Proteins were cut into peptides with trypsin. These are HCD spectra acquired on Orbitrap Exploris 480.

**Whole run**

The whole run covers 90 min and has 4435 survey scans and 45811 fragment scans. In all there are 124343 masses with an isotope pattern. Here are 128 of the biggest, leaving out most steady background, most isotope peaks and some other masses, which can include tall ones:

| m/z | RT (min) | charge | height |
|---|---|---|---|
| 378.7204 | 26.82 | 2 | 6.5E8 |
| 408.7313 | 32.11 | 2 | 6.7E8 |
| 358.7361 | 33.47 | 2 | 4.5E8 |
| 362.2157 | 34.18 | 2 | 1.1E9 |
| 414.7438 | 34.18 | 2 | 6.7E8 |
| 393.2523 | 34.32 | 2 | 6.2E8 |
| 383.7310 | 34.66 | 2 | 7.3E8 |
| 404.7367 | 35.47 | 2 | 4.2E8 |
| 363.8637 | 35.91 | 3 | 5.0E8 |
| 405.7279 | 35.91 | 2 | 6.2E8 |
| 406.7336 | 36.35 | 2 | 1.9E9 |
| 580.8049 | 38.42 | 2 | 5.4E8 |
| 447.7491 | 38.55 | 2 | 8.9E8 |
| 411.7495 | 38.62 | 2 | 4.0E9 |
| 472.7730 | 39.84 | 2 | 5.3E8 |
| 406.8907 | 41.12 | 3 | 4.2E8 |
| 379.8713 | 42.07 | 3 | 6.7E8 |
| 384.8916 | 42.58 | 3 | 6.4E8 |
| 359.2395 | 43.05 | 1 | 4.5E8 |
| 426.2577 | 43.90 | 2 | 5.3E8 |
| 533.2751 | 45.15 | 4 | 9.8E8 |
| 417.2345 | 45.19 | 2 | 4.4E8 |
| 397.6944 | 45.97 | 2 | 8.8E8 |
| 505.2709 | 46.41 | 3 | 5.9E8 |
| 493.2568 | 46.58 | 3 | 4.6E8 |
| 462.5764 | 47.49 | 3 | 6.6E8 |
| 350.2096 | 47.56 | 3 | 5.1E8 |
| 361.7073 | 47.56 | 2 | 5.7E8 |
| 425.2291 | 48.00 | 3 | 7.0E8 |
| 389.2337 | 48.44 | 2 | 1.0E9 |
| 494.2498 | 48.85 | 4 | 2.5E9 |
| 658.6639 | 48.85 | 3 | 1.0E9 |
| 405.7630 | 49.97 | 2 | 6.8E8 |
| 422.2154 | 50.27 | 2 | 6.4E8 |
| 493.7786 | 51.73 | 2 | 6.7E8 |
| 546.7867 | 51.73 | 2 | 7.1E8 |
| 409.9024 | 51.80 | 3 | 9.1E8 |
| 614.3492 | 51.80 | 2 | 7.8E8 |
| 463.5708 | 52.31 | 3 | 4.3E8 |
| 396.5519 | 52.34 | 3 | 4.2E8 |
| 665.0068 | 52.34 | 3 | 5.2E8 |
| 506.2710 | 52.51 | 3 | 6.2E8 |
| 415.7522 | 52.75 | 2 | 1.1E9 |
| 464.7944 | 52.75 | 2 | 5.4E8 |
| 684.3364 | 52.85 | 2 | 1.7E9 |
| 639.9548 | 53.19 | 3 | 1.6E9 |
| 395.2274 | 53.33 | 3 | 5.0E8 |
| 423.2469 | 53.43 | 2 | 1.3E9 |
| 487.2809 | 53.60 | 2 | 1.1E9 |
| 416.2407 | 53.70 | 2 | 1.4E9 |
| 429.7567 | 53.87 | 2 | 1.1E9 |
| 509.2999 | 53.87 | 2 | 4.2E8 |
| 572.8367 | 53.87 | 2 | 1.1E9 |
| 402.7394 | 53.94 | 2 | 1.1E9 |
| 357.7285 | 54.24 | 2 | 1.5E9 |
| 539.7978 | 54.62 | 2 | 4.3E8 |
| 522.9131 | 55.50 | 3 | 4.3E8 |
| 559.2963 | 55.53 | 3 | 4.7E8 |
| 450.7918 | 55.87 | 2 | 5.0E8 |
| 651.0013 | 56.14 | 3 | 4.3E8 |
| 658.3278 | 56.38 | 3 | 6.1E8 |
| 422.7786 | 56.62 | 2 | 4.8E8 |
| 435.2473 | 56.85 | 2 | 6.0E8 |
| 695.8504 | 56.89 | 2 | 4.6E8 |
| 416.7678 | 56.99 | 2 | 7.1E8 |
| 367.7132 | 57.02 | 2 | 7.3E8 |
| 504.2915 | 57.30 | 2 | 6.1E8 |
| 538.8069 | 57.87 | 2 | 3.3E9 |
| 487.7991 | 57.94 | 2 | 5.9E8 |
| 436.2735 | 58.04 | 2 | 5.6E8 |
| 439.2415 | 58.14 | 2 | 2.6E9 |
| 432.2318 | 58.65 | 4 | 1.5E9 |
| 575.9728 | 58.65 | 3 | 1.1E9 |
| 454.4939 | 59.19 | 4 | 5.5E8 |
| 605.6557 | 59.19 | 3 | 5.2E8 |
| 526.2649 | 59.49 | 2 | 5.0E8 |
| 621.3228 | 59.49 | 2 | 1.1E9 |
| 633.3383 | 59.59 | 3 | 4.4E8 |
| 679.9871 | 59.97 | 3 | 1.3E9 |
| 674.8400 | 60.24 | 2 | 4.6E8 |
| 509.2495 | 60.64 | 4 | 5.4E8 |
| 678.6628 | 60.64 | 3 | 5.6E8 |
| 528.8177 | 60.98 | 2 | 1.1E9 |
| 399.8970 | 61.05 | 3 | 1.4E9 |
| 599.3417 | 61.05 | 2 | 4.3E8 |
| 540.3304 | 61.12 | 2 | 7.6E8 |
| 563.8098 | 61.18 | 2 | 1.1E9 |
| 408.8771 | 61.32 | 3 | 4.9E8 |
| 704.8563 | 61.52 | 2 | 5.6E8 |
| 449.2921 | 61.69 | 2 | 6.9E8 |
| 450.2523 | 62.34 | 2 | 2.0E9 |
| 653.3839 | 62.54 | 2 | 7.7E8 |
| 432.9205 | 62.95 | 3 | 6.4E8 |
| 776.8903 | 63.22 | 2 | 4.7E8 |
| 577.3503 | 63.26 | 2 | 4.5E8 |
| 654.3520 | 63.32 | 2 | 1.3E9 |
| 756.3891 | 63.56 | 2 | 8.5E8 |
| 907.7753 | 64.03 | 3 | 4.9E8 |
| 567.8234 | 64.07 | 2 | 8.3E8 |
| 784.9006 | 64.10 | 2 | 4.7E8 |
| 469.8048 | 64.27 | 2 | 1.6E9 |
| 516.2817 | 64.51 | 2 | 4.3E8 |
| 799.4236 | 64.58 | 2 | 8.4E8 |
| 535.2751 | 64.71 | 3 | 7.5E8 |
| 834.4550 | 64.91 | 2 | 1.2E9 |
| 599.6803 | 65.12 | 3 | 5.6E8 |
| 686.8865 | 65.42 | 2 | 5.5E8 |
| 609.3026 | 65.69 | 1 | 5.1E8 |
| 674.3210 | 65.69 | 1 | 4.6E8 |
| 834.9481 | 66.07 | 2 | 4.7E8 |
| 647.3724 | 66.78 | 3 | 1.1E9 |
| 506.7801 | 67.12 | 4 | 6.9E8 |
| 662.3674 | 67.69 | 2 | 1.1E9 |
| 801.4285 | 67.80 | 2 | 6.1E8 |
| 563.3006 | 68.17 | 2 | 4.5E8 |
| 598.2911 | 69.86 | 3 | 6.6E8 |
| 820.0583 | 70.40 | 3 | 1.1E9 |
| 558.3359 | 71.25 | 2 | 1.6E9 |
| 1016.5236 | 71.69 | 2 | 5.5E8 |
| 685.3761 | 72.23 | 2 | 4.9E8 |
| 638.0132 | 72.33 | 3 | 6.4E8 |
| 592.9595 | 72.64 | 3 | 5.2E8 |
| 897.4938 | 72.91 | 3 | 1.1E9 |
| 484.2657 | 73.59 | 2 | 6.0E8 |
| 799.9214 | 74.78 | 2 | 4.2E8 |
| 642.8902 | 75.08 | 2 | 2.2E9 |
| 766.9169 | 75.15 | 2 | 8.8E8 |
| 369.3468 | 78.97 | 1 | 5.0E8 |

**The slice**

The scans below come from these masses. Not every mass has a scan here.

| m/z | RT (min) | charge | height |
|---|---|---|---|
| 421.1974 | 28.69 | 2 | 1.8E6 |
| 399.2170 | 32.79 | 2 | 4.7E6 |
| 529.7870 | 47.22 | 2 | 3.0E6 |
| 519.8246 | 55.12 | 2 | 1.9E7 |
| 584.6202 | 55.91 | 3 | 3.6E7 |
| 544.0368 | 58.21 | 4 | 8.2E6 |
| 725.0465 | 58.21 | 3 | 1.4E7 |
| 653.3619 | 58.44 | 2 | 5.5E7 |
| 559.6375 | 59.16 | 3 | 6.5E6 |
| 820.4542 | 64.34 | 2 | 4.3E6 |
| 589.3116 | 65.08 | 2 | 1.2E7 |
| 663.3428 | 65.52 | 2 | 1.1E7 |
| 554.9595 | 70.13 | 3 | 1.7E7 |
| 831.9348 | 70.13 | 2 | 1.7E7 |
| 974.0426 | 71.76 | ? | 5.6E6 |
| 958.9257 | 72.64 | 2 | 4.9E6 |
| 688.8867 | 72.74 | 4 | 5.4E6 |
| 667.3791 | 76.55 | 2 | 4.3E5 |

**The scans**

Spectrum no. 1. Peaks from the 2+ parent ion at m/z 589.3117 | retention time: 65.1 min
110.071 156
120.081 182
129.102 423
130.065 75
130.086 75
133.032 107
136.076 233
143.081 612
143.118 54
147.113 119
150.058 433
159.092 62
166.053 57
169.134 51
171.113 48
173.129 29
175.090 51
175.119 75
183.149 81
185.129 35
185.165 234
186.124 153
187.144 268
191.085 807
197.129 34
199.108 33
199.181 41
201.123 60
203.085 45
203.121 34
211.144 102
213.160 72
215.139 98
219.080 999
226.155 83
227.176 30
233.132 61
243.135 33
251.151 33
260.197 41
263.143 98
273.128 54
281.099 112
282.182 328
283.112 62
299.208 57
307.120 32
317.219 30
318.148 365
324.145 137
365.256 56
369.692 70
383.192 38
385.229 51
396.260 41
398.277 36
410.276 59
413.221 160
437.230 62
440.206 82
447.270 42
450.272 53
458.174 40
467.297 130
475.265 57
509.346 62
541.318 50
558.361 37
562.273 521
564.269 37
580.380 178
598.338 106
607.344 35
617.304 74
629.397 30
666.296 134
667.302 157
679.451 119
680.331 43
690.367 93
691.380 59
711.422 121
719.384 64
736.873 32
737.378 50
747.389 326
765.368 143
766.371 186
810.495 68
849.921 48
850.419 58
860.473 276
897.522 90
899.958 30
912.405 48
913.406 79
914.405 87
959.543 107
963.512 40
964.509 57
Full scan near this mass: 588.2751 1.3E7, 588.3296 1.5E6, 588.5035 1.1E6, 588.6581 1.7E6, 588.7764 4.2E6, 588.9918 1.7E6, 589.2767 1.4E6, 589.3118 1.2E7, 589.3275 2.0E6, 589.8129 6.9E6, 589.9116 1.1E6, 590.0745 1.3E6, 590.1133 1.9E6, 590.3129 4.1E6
Marked peaks: 219.080 is b2+ | 191.085 is a2+ | 562.273 is y5+ | 150.058 is y1+ | 318.148 is b3+ | 282.182 is PLA internal | 747.389 is y7+ | 860.473 is y8+ | 413.221 is b4-H2O+ | 281.099 is y2+ | 959.543 is y9+ | 598.338 is b6-H2O+ | 690.367 is y6+ | 897.522 is b9+ | 410.276 is KPLA internal | 299.208 is LGK internal | 396.260 is LGKP internal | 398.277 is VLGK internal
First choice: SMVLGKPLAMM 99%

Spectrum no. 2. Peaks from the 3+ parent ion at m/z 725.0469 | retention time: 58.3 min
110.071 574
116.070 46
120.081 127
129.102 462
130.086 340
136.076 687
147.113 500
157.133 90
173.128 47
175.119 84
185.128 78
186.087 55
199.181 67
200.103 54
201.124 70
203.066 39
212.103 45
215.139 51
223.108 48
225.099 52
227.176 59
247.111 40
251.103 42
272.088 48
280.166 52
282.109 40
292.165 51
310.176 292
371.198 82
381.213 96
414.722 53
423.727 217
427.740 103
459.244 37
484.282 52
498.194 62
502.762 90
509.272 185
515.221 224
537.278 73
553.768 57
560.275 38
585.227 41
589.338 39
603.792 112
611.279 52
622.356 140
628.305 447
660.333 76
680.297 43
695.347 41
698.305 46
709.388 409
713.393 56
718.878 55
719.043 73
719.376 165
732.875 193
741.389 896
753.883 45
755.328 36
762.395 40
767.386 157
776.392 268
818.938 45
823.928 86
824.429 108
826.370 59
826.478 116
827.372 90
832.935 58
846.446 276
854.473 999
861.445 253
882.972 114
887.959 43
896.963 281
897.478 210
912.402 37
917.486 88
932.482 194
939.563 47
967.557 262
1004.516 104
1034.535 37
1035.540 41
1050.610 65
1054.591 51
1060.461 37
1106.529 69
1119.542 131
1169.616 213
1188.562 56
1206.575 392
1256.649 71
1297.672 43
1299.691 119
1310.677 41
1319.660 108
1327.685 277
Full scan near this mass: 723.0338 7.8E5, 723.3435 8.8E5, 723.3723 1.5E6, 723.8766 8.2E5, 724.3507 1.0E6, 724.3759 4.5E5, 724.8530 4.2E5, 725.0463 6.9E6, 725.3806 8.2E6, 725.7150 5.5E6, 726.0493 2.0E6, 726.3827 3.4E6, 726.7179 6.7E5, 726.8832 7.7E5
Marked peaks: 854.473 is b7+ | 741.389 is b6+ | 136.076 is immonium Y | 110.071 is immonium H | 147.113 is y1+ | 129.102 is y1-H2O+ | 628.305 is b5+ | 709.388 is y7+ | 1206.575 is y12+ | 130.086 is y1-NH3+ | 310.176 is y2+ | 896.963 is b17++ | 1327.685 is b12+ | 846.446 is y8+ | 776.392 is b14++ | 967.557 is b8+ | 861.445 is b16++ | 515.221 is b4+ | 423.727 is y8++ | 1169.616 is b10+ | 932.482 is b18++ | 732.875 is b13++ | 509.272 is y5+ | 719.376 is p-NH3+++ | 767.386 is b14-H2O++ | 622.356 is y6+ | 1119.542 is y11+ | 1299.691 is a12+ | 826.478 is a7+ | 603.792 is y12++ | 824.429 is b15-H2O++ 13C | 1319.660 is y13+ | 1004.516 is y10+ | 427.740 is b7++ | 381.213 is y3+ | 502.762 is y10++ | 917.486 is y9+ | 823.928 is b15-H2O++ | 371.198 is b6++ | 660.333 is y13++ | 719.043 is p-H2O+++ | 1256.649 is b11+ | 201.124 is IS internal | 199.181 is IL-CO internal | 498.194 is b4-NH3+ | 227.176 is IL internal | 832.935 is b15++ | 713.393 is a6+ | 1188.562 is y12-H2O+ | 200.103 is GAA internal | 414.722 is y8-H2O++ | 225.099 is HS internal | 611.279 is b5-NH3+ | 484.282 is b8++ | 1054.591 is b9+ | 292.165 is y2-H2O+ | 173.128 is IS-CO internal | 939.563 is a8+ | 887.959 is b17-H2O++ | 203.066 is SD internal | 560.275 is y11++ | 459.244 is y9++
First choice: NREDILLISDSAHSIGAAYK 99%

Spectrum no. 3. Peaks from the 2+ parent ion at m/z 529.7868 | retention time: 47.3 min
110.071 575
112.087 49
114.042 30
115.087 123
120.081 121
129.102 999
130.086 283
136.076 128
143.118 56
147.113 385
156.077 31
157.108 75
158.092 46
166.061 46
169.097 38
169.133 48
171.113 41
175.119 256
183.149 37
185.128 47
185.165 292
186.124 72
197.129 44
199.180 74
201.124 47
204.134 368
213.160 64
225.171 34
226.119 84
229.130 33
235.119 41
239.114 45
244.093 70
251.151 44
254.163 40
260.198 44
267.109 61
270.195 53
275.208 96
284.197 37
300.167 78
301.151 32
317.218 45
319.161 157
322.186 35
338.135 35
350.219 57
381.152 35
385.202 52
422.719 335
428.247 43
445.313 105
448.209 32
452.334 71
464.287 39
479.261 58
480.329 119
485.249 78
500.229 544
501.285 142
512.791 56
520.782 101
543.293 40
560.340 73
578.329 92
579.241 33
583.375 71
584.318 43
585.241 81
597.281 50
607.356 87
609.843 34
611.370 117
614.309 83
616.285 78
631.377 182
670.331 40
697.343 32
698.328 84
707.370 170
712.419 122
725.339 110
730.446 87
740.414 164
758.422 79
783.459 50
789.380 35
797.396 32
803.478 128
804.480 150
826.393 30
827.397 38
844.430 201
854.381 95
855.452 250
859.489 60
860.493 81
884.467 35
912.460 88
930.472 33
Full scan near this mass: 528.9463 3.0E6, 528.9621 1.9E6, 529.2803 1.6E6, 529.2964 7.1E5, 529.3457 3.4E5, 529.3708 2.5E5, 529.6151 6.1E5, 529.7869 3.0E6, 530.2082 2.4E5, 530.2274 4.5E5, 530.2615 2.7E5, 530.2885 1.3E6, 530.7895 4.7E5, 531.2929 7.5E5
Marked peaks: 129.102 is y1-H2O+ | 147.113 is y1+ | 204.134 is y2+ | 130.086 is y1-NH3+ | 740.414 is b7+ | 319.161 is y3+ | 712.419 is a7+ | 520.782 is p-H2O++ | 912.460 is b9+ | 186.124 is y2-H2O+ | 143.118 is a2+ | 171.113 is b2+ | 884.467 is a9+ | 301.151 is y3-H2O+
First choice: GLPAIKC[Carbamidomethyl]DGK 65%
Likely co-fragmented peptide: RPMDPQEVADGLKK, 3+, precursor 528.61. Ions: 254.163 is b2+ | 275.208 is y2+ | 385.202 is b3+ | 445.313 is y4+ | 500.229 is b4+ | 560.340 is y5+ | 597.281 is b5+ | 631.377 is y6+ | 725.339 is b6+ | 730.446 is y7+ | 854.381 is b7+ | 859.489 is y8+

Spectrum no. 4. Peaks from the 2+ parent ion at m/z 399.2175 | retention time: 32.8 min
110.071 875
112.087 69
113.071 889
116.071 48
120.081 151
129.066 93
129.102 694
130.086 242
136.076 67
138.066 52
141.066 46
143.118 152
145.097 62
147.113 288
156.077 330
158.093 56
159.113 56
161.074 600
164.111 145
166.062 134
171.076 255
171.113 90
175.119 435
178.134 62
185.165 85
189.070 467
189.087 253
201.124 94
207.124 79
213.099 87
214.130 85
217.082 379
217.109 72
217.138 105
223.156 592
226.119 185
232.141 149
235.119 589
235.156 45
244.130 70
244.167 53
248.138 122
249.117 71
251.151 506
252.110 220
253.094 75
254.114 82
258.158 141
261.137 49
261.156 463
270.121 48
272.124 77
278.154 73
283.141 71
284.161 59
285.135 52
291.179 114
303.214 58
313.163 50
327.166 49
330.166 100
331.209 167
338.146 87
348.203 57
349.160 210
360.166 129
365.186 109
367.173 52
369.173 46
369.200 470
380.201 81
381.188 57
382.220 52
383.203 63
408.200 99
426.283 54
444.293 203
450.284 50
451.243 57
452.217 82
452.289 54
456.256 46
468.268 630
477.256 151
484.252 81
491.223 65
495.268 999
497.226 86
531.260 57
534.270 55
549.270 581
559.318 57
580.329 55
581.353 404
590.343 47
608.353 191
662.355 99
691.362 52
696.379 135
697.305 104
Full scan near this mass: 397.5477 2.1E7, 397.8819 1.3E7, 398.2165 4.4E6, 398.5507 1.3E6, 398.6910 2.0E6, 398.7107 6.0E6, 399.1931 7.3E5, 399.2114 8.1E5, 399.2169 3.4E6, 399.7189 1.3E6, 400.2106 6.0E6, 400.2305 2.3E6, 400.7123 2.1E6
Marked peaks: 110.071 is immonium H | 468.268 is y4+ | 369.200 is y3+ | 581.353 is y5+ | 217.082 is b2+ | 156.077 is y1+ | 189.087 is a2+ | 696.379 is y6+ | 291.179 is y5++ | 330.166 is b3+ | 112.087 is immonium R-NH3 | 451.243 is y4-NH3+ | 426.283 is LVGR internal | 138.066 is y1-H2O+
First choice: TDLVGRH 95%

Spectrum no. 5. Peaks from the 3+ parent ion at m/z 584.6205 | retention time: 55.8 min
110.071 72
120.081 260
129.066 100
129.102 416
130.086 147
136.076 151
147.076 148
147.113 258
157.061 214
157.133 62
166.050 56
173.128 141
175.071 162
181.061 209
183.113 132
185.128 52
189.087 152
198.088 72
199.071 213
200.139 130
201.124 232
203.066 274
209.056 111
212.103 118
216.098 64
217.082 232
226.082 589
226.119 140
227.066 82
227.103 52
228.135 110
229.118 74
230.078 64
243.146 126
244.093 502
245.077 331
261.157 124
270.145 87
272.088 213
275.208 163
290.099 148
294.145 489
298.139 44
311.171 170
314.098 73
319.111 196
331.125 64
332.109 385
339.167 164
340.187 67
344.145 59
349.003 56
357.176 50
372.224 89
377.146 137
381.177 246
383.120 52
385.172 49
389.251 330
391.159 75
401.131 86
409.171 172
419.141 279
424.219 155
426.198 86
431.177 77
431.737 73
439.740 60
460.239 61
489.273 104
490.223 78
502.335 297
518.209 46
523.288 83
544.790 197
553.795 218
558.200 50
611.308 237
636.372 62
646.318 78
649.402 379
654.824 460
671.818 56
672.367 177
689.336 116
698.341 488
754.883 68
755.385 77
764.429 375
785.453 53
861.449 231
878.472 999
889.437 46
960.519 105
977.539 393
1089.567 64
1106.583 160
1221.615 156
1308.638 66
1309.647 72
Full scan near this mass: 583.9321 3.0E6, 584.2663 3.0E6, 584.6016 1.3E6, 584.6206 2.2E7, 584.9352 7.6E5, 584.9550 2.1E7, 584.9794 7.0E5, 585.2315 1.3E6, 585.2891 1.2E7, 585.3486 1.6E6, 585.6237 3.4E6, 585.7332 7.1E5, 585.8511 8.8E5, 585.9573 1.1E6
Marked peaks: 878.472 is y7+ | 226.082 is b2-H2O+ | 244.093 is b2+ | 698.341 is y12++ | 654.824 is y11++ | 129.102 is y1-H2O+ | 977.539 is y8+ | 332.109 is SDE internal | 649.402 is y5+ | 764.429 is y6+ | 245.077 is DE internal | 389.251 is y3+ | 502.335 is y4+ | 419.141 is SSDE internal | 203.066 is SD internal | 120.081 is immonium F | 147.113 is y1+ | 611.308 is y10++ | 217.082 is DE-CO internal | 201.124 is LS internal | 861.449 is y7-NH3+ | 553.795 is y9++ | 157.061 is SS-H2O internal | 272.088 is SSD-H2O internal | 544.790 is y9-H2O++ | 339.167 is b3-H2O+ | 275.208 is y2+ | 175.071 is SS internal | 1106.583 is y9+ | 1221.615 is y10+ | 290.099 is SSD internal | 147.076 is SS-CO internal | 130.086 is y1-NH3+ | 173.128 is LS-CO internal | 377.146 is NDF internal | 183.113 is LS-H2O internal | 200.139 is NL-CO internal | 243.146 is NK internal | 689.336 is y12-H2O++ | 228.135 is NL internal | 960.519 is y8-NH3+ | 489.273 is y8++ | 372.224 is y3-NH3+ | 426.198 is b4-H2O+ | 227.066 is b2-NH3+ | 755.385 is y13++ 13C | 431.177 is SDEV internal | 229.118 is EV internal | 314.098 is SDE-H2O internal | 1309.647 is y11+ 13C | 754.883 is y13++ | 1308.638 is y11+ | 216.098 is a2+ | 230.078 is ND internal | 439.740 is y7++ | 344.145 is DEV internal | 357.176 is b3+
First choice: ENLSSDEVNDFLNKK 99%

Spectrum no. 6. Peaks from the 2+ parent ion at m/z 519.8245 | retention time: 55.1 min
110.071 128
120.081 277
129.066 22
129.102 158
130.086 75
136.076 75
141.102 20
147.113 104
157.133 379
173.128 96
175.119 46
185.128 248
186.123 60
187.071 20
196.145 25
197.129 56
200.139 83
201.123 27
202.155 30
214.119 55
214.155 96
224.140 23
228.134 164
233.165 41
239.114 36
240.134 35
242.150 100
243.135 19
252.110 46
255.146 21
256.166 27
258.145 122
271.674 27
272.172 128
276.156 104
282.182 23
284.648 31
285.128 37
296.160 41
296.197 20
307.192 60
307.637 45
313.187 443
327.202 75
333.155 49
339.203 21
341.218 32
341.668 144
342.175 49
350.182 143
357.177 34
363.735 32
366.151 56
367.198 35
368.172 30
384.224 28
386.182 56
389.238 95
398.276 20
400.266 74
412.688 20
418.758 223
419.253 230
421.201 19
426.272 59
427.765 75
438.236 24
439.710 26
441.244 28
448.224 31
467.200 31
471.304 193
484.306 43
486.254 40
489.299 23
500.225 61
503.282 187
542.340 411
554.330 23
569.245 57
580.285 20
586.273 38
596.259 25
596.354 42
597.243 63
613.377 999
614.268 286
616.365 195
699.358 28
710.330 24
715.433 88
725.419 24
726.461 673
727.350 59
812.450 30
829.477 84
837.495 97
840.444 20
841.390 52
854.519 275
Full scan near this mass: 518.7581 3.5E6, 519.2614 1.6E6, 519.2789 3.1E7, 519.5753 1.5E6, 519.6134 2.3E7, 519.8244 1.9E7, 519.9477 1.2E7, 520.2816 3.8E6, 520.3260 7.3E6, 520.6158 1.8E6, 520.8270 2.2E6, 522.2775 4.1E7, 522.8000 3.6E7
Marked peaks: 613.377 is y6+ | 726.461 is y7+ | 313.187 is b3+ | 542.340 is y5+ | 157.133 is a2+ | 854.519 is y8+ | 185.128 is b2+ | 419.253 is y8-NH3++ | 471.304 is y4+ | 272.172 is y2+ | 242.150 is LQ internal | 837.495 is y8-NH3+ | 214.155 is LQ-CO internal | 200.139 is AK internal | 327.202 is IAAA internal | 427.765 is y8++ | 400.266 is y3+ | 307.192 is y6++ | 426.272 is b4+ | 214.119 is AAA internal | 175.119 is y1+ | 484.306 is y9++ | 596.354 is y6-NH3+ | 296.160 is b3-NH3+ | 363.735 is y7++ | 384.224 is QIAA internal | 271.674 is y5++ | 256.166 is IAA internal | 255.146 is y2-NH3+ | 398.276 is a4+
First choice: ALQIAAAKPR 99%

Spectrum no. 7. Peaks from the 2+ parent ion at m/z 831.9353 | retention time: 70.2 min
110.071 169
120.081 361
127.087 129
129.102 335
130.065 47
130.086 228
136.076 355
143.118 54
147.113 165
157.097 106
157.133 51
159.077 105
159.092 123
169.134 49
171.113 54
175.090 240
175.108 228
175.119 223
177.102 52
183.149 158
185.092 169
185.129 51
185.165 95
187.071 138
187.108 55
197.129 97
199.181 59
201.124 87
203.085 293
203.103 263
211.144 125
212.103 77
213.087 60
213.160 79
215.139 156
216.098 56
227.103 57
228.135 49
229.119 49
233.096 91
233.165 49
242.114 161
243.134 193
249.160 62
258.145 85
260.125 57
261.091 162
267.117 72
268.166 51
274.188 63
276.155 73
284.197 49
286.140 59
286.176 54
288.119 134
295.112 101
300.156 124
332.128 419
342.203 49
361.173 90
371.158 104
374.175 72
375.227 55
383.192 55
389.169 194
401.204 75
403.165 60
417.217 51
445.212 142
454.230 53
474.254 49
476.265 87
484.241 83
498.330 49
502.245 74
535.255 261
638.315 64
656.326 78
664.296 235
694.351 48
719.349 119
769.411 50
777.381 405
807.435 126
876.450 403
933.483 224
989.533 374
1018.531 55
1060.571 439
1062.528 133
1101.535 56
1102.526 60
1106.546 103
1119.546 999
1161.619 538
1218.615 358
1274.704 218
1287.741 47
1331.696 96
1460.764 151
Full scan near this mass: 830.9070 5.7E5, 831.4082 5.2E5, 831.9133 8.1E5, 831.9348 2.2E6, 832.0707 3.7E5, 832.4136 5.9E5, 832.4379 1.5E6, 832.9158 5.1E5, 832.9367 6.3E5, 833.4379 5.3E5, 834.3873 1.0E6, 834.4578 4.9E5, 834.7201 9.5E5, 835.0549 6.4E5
Marked peaks: 1161.619 is y10+ | 1060.571 is y9+ | 777.381 is y6+ | 876.450 is y7+ | 989.533 is y8+ | 129.102 is y1-H2O+ | 203.103 is b2+ | 535.255 is y4+ | 664.296 is y5+ | 130.086 is y1-NH3+ | 175.108 is a2+ | 1274.704 is y11+ | 389.169 is b4+ | 185.092 is b2-H2O+ | 147.113 is y1+ | 242.114 is b3-H2O+ | 1460.764 is y13+ | 288.119 is TGE internal | 300.156 is GEL internal | 371.158 is b4-H2O+ | 361.173 is a4+ | 258.145 is y2-H2O+ | 484.241 is b5-H2O+ | 656.326 is b7-H2O+ | 401.204 is TGEL internal | 502.245 is b5+ | 276.155 is y2+ | 403.165 is LEC[Carbamidomethyl] internal | 260.125 is b3+ | 375.227 is y3+ | 286.176 is LTA internal | 268.166 is LTA-H2O internal | 769.411 is b8-H2O+ | 342.203 is VLE internal | 474.254 is a5+ | 284.197 is ALV internal
First choice: TTGELTALVLEC[Carbamidomethyl]VEK 99%

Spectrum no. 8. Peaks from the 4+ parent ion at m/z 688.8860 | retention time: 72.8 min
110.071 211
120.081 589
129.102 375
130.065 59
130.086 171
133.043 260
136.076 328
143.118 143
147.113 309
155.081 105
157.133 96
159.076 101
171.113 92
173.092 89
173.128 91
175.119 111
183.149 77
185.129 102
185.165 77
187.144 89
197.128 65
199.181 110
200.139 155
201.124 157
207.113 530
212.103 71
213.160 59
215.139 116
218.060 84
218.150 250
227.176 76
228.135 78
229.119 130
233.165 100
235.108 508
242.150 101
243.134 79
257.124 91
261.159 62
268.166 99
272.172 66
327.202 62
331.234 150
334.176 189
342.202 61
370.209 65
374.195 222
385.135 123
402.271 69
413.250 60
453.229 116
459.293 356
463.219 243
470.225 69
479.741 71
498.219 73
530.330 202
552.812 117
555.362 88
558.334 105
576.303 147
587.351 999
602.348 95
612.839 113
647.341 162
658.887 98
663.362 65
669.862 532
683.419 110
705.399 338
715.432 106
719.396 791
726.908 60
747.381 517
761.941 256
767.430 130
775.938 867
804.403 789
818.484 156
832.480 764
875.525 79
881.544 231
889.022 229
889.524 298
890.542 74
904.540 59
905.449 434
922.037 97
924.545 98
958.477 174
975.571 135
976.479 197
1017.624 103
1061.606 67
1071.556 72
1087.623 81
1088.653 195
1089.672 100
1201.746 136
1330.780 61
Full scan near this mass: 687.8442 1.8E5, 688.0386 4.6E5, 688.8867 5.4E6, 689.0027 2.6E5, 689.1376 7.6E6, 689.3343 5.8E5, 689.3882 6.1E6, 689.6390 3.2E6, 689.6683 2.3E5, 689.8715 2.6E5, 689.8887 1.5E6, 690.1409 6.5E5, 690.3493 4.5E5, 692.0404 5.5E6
Marked peaks: 587.351 is y7+ | 775.938 is b15++ | 719.396 is b14++ | 804.403 is y9+ | 832.480 is b16++ | 120.081 is immonium F | 669.862 is b13++ | 207.113 is a2+ | 747.381 is y8+ | 235.108 is b2+ | 905.449 is y10+ | 129.102 is y1-H2O+ | 459.293 is y5+ | 147.113 is y1+ | 889.524 is b17++ 13C | 133.043 is immonium C(cam) | 218.150 is y2+ | 463.219 is b4+ | 889.022 is b17++ | 374.195 is y8++ | 110.071 is immonium H | 530.330 is y6+ | 976.479 is y11+ | 334.176 is b3+ | 958.477 is y11-H2O+ | 130.086 is y1-NH3+ | 647.341 is b6+ | 201.124 is y2-NH3+ | 200.139 is y2-H2O+ | 331.234 is y3+ | 576.303 is b5+ | 143.118 is GL-CO internal | 229.119 is VE internal | 767.430 is b15-NH3++ | 453.229 is y10++ | 215.139 is EL-CO internal | 612.839 is b12++ | 199.181 is LL-CO internal | 155.081 is AT-H2O internal | 185.129 is LA internal | 159.076 is TG internal | 242.150 is GLA internal | 924.545 is b18++ | 157.133 is LA-CO internal | 171.113 is GL internal | 257.124 is GAGA internal | 173.092 is AT internal | 218.060 is GC[Carbamidomethyl] internal | 1087.623 is b11+ | 243.134 is EL internal | 185.165 is VL-CO internal | 227.176 is LL internal | 1071.556 is y12-H2O+ | 479.741 is y11-H2O++ | 402.271 is y4+ | 327.202 is NVL internal | 342.202 is VEL internal | 213.160 is VL internal
First choice: SFVELAKGLAAHNVLLLATGC[Carbamidomethyl]GAGALAK 99%

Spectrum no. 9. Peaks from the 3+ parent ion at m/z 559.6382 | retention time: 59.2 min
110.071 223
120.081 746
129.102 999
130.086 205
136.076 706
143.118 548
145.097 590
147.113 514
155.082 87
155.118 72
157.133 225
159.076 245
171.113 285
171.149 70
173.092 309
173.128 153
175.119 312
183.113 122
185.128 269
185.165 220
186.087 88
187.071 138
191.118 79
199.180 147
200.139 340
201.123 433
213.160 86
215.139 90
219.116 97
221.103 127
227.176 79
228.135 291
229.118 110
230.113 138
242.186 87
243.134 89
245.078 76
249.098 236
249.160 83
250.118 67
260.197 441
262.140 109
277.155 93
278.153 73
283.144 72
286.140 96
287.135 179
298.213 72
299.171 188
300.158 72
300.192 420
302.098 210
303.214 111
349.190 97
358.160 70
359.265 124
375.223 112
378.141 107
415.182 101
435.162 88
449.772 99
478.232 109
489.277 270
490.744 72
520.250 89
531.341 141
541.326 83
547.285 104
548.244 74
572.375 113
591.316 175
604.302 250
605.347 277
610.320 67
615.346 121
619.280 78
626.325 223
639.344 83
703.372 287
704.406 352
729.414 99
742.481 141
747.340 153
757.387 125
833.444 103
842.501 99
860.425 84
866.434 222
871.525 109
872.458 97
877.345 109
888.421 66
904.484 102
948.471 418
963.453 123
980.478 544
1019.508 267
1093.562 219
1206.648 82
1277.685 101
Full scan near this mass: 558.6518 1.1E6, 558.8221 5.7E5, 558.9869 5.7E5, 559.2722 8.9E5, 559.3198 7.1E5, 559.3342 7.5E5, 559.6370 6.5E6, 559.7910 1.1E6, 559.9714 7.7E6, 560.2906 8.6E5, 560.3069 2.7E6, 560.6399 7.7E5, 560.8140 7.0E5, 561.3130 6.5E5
Marked peaks: 136.076 is immonium Y | 145.097 is a2+ | 980.478 is y8+ | 175.119 is y1+ | 173.092 is b2+ | 703.372 is y6+ | 489.277 is y4+ | 604.302 is y5+ | 866.434 is y7+ | 1093.562 is y9+ | 302.098 is DGE internal | 299.171 is ANI internal | 287.135 is b3+ | 963.453 is y8-NH3+ | 303.214 is y2+ | 547.285 is y9++ | 1277.685 is y11+ | 155.082 is b2-H2O+ | 639.344 is y11++ | 1206.648 is y10+ | 298.213 is IAL internal | 490.744 is y8++
First choice: TANIALINYVDGEKR 99%

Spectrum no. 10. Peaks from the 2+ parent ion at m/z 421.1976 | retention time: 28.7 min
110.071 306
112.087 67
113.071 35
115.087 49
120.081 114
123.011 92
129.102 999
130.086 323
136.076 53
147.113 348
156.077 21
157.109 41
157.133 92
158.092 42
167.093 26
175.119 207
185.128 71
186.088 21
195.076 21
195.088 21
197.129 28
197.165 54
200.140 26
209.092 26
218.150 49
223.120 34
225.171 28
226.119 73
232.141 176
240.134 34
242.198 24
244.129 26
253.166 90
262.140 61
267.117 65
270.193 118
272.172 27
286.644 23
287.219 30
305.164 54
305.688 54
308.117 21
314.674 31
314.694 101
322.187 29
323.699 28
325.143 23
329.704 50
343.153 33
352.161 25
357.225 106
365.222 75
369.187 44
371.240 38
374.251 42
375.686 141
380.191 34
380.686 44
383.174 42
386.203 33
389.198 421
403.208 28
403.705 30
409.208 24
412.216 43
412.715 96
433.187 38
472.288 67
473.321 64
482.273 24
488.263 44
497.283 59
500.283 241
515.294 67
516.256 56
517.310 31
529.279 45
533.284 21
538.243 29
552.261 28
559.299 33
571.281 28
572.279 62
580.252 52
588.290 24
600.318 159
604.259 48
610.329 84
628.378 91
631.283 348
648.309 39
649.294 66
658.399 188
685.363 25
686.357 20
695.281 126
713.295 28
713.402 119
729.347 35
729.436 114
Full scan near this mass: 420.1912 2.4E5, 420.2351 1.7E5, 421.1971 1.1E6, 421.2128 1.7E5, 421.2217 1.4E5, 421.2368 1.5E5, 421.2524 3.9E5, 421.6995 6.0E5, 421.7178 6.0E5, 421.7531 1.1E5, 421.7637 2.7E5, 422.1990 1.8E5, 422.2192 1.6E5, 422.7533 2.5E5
Marked peaks: no ion series assigned
First choice: unknown

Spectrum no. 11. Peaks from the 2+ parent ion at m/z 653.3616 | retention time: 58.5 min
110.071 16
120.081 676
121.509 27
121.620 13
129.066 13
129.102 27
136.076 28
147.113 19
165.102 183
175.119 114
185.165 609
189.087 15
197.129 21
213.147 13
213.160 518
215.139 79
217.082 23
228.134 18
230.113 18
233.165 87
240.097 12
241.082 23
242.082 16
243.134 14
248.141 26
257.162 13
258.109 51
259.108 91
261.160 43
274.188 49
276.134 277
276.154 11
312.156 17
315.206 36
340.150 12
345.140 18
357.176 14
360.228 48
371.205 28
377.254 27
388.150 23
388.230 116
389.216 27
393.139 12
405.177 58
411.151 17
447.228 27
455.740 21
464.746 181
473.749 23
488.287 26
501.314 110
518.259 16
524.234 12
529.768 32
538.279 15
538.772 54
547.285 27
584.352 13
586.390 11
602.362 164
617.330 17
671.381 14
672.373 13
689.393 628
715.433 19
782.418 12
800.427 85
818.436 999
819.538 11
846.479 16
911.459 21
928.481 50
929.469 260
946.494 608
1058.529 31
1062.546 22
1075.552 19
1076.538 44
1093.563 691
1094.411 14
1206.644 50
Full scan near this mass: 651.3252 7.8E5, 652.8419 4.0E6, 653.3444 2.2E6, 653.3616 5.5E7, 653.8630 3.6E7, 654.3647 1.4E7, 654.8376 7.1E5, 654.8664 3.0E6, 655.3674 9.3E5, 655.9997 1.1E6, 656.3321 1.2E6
Marked peaks: 818.436 is y7+ | 1093.563 is y9+ | 120.081 is immonium F | 689.393 is y6+ | 185.165 is a2+ | 946.494 is y8+ | 213.160 is b2+ | 276.134 is FQ internal | 929.469 is y8-NH3+ | 464.746 is y8-H2O++ | 602.362 is y5+ | 388.230 is y3+ | 175.119 is y1+ | 501.314 is y4+ | 233.165 is LF-CO internal | 800.427 is y7-H2O+ | 215.139 is TL internal | 405.177 is FQE internal | 538.772 is y9-NH3++ | 258.109 is QE internal | 928.481 is y8-H2O+ | 1206.644 is y10+ | 274.188 is y2+ | 360.228 is b3+ | 1076.538 is y9-NH3+ | 261.160 is LF internal | 371.205 is y3-NH3+ | 389.216 is LFQ internal | 547.285 is y9++ | 488.287 is b4+ | 248.141 is FQ-CO internal | 217.082 is ES internal | 473.749 is y8++ | 197.129 is TL-H2O internal | 1075.552 is y9-H2O+ | 228.134 is LN internal | 345.140 is QES internal | 230.113 is QE-CO internal | 617.330 is b5+ | 518.259 is LFQE internal | 189.087 is ST internal | 538.279 is y9-H2O++ | 671.381 is y6-H2O+ | 672.373 is y6-NH3+ | 257.162 is y2-NH3+ | 584.352 is y5-H2O+ | 240.097 is QE-H2O internal
First choice: VLFQESTLNVR 99%

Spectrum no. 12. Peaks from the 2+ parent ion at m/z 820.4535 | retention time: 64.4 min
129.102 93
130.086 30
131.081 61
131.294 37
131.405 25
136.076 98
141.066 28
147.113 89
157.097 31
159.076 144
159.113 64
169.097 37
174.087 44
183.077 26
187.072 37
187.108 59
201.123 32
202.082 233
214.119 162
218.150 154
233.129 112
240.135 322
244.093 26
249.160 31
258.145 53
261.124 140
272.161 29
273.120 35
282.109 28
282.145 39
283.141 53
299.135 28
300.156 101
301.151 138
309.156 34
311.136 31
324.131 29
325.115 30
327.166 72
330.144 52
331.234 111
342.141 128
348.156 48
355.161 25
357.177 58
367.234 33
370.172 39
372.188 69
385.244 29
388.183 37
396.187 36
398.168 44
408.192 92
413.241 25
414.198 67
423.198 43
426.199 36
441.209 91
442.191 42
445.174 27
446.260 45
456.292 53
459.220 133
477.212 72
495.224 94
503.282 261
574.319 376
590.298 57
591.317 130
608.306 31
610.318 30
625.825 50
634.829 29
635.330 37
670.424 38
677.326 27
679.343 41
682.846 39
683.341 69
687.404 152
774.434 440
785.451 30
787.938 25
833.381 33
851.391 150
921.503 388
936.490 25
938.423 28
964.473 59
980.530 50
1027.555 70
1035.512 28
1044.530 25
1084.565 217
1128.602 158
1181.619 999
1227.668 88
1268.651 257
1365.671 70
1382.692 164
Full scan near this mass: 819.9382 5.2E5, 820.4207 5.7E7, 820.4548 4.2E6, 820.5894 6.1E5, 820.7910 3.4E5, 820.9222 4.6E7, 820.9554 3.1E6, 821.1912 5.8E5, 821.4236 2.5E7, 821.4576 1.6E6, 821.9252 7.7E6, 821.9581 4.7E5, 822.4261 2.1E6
Marked peaks: 1128.602 is y11+ | 159.076 is a2+ | 300.156 is b3+ | 1227.668 is y12+ | 1027.555 is y10+ | 456.292 is y4+ | 282.145 is b3-H2O+ | 670.424 is y6+ | 187.072 is b2+ | 785.451 is y7+ | 385.244 is a4+ | 272.161 is a3+ | 413.241 is b4+
First choice: EGLIVTGNADTLPLAR 80%

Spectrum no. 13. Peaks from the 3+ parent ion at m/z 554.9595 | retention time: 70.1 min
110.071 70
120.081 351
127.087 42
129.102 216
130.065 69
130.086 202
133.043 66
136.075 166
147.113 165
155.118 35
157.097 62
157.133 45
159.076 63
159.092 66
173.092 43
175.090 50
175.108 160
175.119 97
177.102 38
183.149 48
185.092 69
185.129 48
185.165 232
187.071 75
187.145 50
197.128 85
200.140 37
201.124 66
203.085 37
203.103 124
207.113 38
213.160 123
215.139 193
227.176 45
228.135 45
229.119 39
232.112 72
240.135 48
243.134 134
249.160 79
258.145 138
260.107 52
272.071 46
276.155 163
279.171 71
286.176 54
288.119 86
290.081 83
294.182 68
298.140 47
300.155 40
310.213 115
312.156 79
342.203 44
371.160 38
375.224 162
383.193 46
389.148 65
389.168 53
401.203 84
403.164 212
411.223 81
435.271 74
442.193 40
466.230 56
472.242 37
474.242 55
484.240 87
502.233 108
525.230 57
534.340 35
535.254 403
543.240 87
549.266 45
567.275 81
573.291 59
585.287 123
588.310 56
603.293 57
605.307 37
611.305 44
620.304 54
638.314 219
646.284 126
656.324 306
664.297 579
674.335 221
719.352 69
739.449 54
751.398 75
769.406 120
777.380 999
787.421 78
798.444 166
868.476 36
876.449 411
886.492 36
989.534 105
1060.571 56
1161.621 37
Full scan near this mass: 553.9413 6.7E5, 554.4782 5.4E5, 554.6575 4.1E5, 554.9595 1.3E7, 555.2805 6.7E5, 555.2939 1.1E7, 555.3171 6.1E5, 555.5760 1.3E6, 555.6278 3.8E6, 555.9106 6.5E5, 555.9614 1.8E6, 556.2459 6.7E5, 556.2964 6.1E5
The same neutral mass as scan 7, in a different charge state and at about the same time. Recurring here: scan 7's y3+, y4+, y5+, y6+, y7+, y8+, y9+ and y10+.
Marked peaks: 777.380 is y6+ | 664.297 is y5+ | 876.449 is y7+ | 535.254 is y4+ | 656.324 is b7-H2O+ | 185.165 is LV-CO internal | 674.335 is b7+ | 129.102 is y1-H2O+ | 403.164 is LEC[Carbamidomethyl] internal | 130.086 is y1-NH3+ | 215.139 is LT internal | 147.113 is y1+ | 276.155 is y2+ | 375.224 is y3+ | 175.108 is a2+ | 258.145 is y2-H2O+ | 243.134 is EL internal | 646.284 is y5-H2O+ | 203.103 is b2+ | 213.160 is LV internal | 585.287 is b6-H2O+ | 769.406 is b8-H2O+ | 502.233 is VLEC[Carbamidomethyl] internal | 989.534 is y8+ | 484.240 is b5-H2O+ | 288.119 is TGE internal | 197.128 is LT-H2O internal | 401.203 is TGEL internal | 290.081 is EC[Carbamidomethyl] internal | 787.421 is b8+ | 187.071 is GE internal | 232.112 is C[Carbamidomethyl]V-CO internal | 185.092 is b2-H2O+ | 133.043 is immonium C(cam) | 201.124 is VE-CO internal | 389.148 is EC[Carbamidomethyl]V internal | 159.076 is TG internal | 603.293 is b6+ | 1060.571 is y9+ | 286.176 is LTA internal | 389.168 is b4+ | 260.107 is C[Carbamidomethyl]V internal | 187.145 is LT-CO internal | 185.129 is AL internal | 272.071 is EC[Carbamidomethyl]-H2O internal | 157.133 is AL-CO internal | 342.203 is VLE internal | 173.092 is TA internal | 300.155 is GEL internal | 229.119 is VE internal | 371.160 is b4-H2O+ | 1161.621 is y10+ | 886.492 is b9+ | 868.476 is b9-H2O+
First choice: TTGELTALVLEC[Carbamidomethyl]VEK 99%

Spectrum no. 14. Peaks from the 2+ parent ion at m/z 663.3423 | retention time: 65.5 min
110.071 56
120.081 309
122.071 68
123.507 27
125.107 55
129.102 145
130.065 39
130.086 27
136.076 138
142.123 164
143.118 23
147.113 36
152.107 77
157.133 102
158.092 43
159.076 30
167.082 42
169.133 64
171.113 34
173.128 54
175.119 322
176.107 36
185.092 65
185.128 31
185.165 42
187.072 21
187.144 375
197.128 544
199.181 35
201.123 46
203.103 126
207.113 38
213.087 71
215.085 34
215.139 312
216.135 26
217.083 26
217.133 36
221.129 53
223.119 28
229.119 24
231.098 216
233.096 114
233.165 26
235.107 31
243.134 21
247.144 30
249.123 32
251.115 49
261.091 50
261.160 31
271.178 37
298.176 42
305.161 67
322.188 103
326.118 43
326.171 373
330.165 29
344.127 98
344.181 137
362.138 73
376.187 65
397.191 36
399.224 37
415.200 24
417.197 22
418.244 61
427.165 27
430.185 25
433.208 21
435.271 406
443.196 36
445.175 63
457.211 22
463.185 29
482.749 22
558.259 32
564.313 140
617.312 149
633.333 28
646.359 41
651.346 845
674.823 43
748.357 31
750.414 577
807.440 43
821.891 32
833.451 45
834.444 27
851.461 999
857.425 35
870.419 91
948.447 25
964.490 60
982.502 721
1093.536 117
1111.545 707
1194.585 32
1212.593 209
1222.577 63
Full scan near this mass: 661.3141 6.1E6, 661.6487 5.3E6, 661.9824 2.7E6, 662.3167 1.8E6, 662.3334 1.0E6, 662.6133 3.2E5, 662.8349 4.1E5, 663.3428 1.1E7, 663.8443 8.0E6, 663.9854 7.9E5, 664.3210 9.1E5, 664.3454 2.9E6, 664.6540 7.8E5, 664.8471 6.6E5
Marked peaks: 851.461 is y7+ | 651.346 is y5+ | 982.502 is y8+ | 1111.545 is y9+ | 750.414 is y6+ | 197.128 is b2-H2O+ | 435.271 is y3+ | 187.144 is a2+ | 175.119 is y1+ | 215.139 is b2+ | 120.081 is immonium F | 231.098 is TE internal | 1212.593 is y10+ | 564.313 is y4+ | 344.181 is b3+ | 203.103 is TE-CO internal | 1093.536 is y9-H2O+ | 233.096 is MT internal | 322.188 is y2+ | 344.127 is TEM-H2O internal | 362.138 is TEM internal | 213.087 is TE-H2O internal | 305.161 is y2-NH3+ | 418.244 is y3-NH3+ | 964.490 is y8-H2O+ | 173.128 is TV-CO internal | 261.091 is EM internal | 201.123 is TV internal | 833.451 is y7-H2O+ | 158.092 is y1-NH3+ | 215.085 is MT-H2O internal | 558.259 is b5-H2O+ | 1194.585 is y10-H2O+ | 261.160 is IF internal | 463.185 is TEMT internal | 330.165 is SEI internal | 633.333 is y5-H2O+ | 233.165 is IF-CO internal | 217.083 is SE internal | 417.197 is TVSE internal | 457.211 is b4-H2O+ | 482.749 is y8-H2O++ | 243.134 is EI internal
First choice: LTEMTVSEIFR 99%

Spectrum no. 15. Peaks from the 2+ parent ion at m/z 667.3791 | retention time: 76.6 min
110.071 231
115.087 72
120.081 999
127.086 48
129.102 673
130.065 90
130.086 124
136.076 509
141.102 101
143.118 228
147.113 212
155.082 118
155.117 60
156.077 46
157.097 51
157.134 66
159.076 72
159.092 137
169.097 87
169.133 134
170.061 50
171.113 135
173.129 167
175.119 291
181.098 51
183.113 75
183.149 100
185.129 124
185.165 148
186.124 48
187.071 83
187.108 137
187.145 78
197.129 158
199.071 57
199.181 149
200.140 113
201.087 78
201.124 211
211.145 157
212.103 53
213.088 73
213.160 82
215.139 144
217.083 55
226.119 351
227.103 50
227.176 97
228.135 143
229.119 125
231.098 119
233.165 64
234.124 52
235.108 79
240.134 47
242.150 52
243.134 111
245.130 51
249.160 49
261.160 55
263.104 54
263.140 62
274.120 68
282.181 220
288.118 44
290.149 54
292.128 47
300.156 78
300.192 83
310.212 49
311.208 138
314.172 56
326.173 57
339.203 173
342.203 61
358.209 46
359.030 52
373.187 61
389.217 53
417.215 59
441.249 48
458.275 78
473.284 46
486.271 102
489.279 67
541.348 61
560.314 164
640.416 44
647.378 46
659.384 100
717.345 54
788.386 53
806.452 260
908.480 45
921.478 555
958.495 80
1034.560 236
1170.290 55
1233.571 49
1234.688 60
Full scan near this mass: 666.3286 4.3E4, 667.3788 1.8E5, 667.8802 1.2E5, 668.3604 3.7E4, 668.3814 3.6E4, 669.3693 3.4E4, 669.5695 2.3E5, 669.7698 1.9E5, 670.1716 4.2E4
Marked peaks: 120.081 is immonium F | 921.478 is y8+ | 175.119 is y1+ | 806.452 is y7+ | 1034.560 is y9+ | 282.181 is b3-H2O+ | 560.314 is y5+ | 187.108 is b2+ | 659.384 is y6+ | 169.097 is b2-H2O+ | 300.192 is b3+ | 489.279 is y4+ | 342.203 is LID internal | 1234.688 is y11+ | 358.209 is y3-NH3+
First choice: VSLIDFVANLSR 99%

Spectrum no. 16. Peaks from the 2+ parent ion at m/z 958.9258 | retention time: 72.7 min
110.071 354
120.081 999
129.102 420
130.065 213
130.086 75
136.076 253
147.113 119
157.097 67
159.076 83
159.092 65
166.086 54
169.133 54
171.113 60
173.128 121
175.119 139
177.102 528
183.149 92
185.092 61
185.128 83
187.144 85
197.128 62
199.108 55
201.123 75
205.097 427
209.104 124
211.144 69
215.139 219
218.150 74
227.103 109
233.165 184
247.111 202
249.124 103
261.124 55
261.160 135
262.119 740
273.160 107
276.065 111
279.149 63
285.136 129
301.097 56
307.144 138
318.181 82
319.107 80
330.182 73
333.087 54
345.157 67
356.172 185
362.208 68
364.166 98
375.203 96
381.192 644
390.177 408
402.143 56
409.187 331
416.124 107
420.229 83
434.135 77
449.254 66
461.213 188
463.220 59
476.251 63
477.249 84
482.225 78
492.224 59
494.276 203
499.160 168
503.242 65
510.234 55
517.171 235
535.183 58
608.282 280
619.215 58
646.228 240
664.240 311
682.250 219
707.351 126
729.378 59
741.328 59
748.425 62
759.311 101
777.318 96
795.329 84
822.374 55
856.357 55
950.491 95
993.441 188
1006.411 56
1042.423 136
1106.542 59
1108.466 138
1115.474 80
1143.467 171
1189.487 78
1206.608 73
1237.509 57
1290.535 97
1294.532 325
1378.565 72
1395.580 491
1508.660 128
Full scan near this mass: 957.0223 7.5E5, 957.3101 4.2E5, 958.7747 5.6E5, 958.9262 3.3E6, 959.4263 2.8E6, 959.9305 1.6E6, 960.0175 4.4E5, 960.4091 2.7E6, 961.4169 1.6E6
Marked peaks: 120.081 is immonium F | 262.119 is b3+ | 381.192 is a4+ | 177.102 is a2+ | 1395.580 is y13+ | 205.097 is b2+ | 390.177 is y3+ | 110.071 is immonium H | 409.187 is b4+ | 1294.532 is y12+ | 608.282 is y5+ | 993.441 is y9+ | 461.213 is y4+ | 356.172 is FAH internal | 1108.466 is y10+ | 1508.660 is y14+ | 707.351 is y6+ | 318.181 is GFI internal | 1378.565 is y13-NH3+ | 362.208 is FIT internal | 503.242 is FAHF internal | 1237.509 is y11+ | 822.374 is y7+
First choice: GFGFITGEDGNDVFAHFS 99%

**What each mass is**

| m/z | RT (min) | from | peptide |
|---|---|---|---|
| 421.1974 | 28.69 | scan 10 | not assigned |
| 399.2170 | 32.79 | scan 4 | TDLVGRH |
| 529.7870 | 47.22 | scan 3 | GLPAIKC[Carbamidomethyl]DGK (uncertain) |
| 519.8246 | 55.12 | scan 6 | ALQIAAAKPR |
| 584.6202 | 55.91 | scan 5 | ENLSSDEVNDFLNKK |
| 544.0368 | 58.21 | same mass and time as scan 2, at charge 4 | NREDILLISDSAHSIGAAYK |
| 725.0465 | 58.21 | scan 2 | NREDILLISDSAHSIGAAYK |
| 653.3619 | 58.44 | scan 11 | VLFQESTLNVR |
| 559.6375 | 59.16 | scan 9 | TANIALINYVDGEKR |
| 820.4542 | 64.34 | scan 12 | EGLIVTGNADTLPLAR (uncertain) |
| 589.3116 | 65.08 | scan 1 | SMVLGKPLAMM |
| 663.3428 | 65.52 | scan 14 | LTEMTVSEIFR |
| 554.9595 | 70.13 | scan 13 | TTGELTALVLEC[Carbamidomethyl]VEK |
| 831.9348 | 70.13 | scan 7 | TTGELTALVLEC[Carbamidomethyl]VEK |
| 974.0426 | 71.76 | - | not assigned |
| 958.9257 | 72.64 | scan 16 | GFGFITGEDGNDVFAHFS |
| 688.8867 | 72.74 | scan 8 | SFVELAKGLAAHNVLLLATGC[Carbamidomethyl]GAGALAK |
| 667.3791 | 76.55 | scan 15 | VSLIDFVANLSR |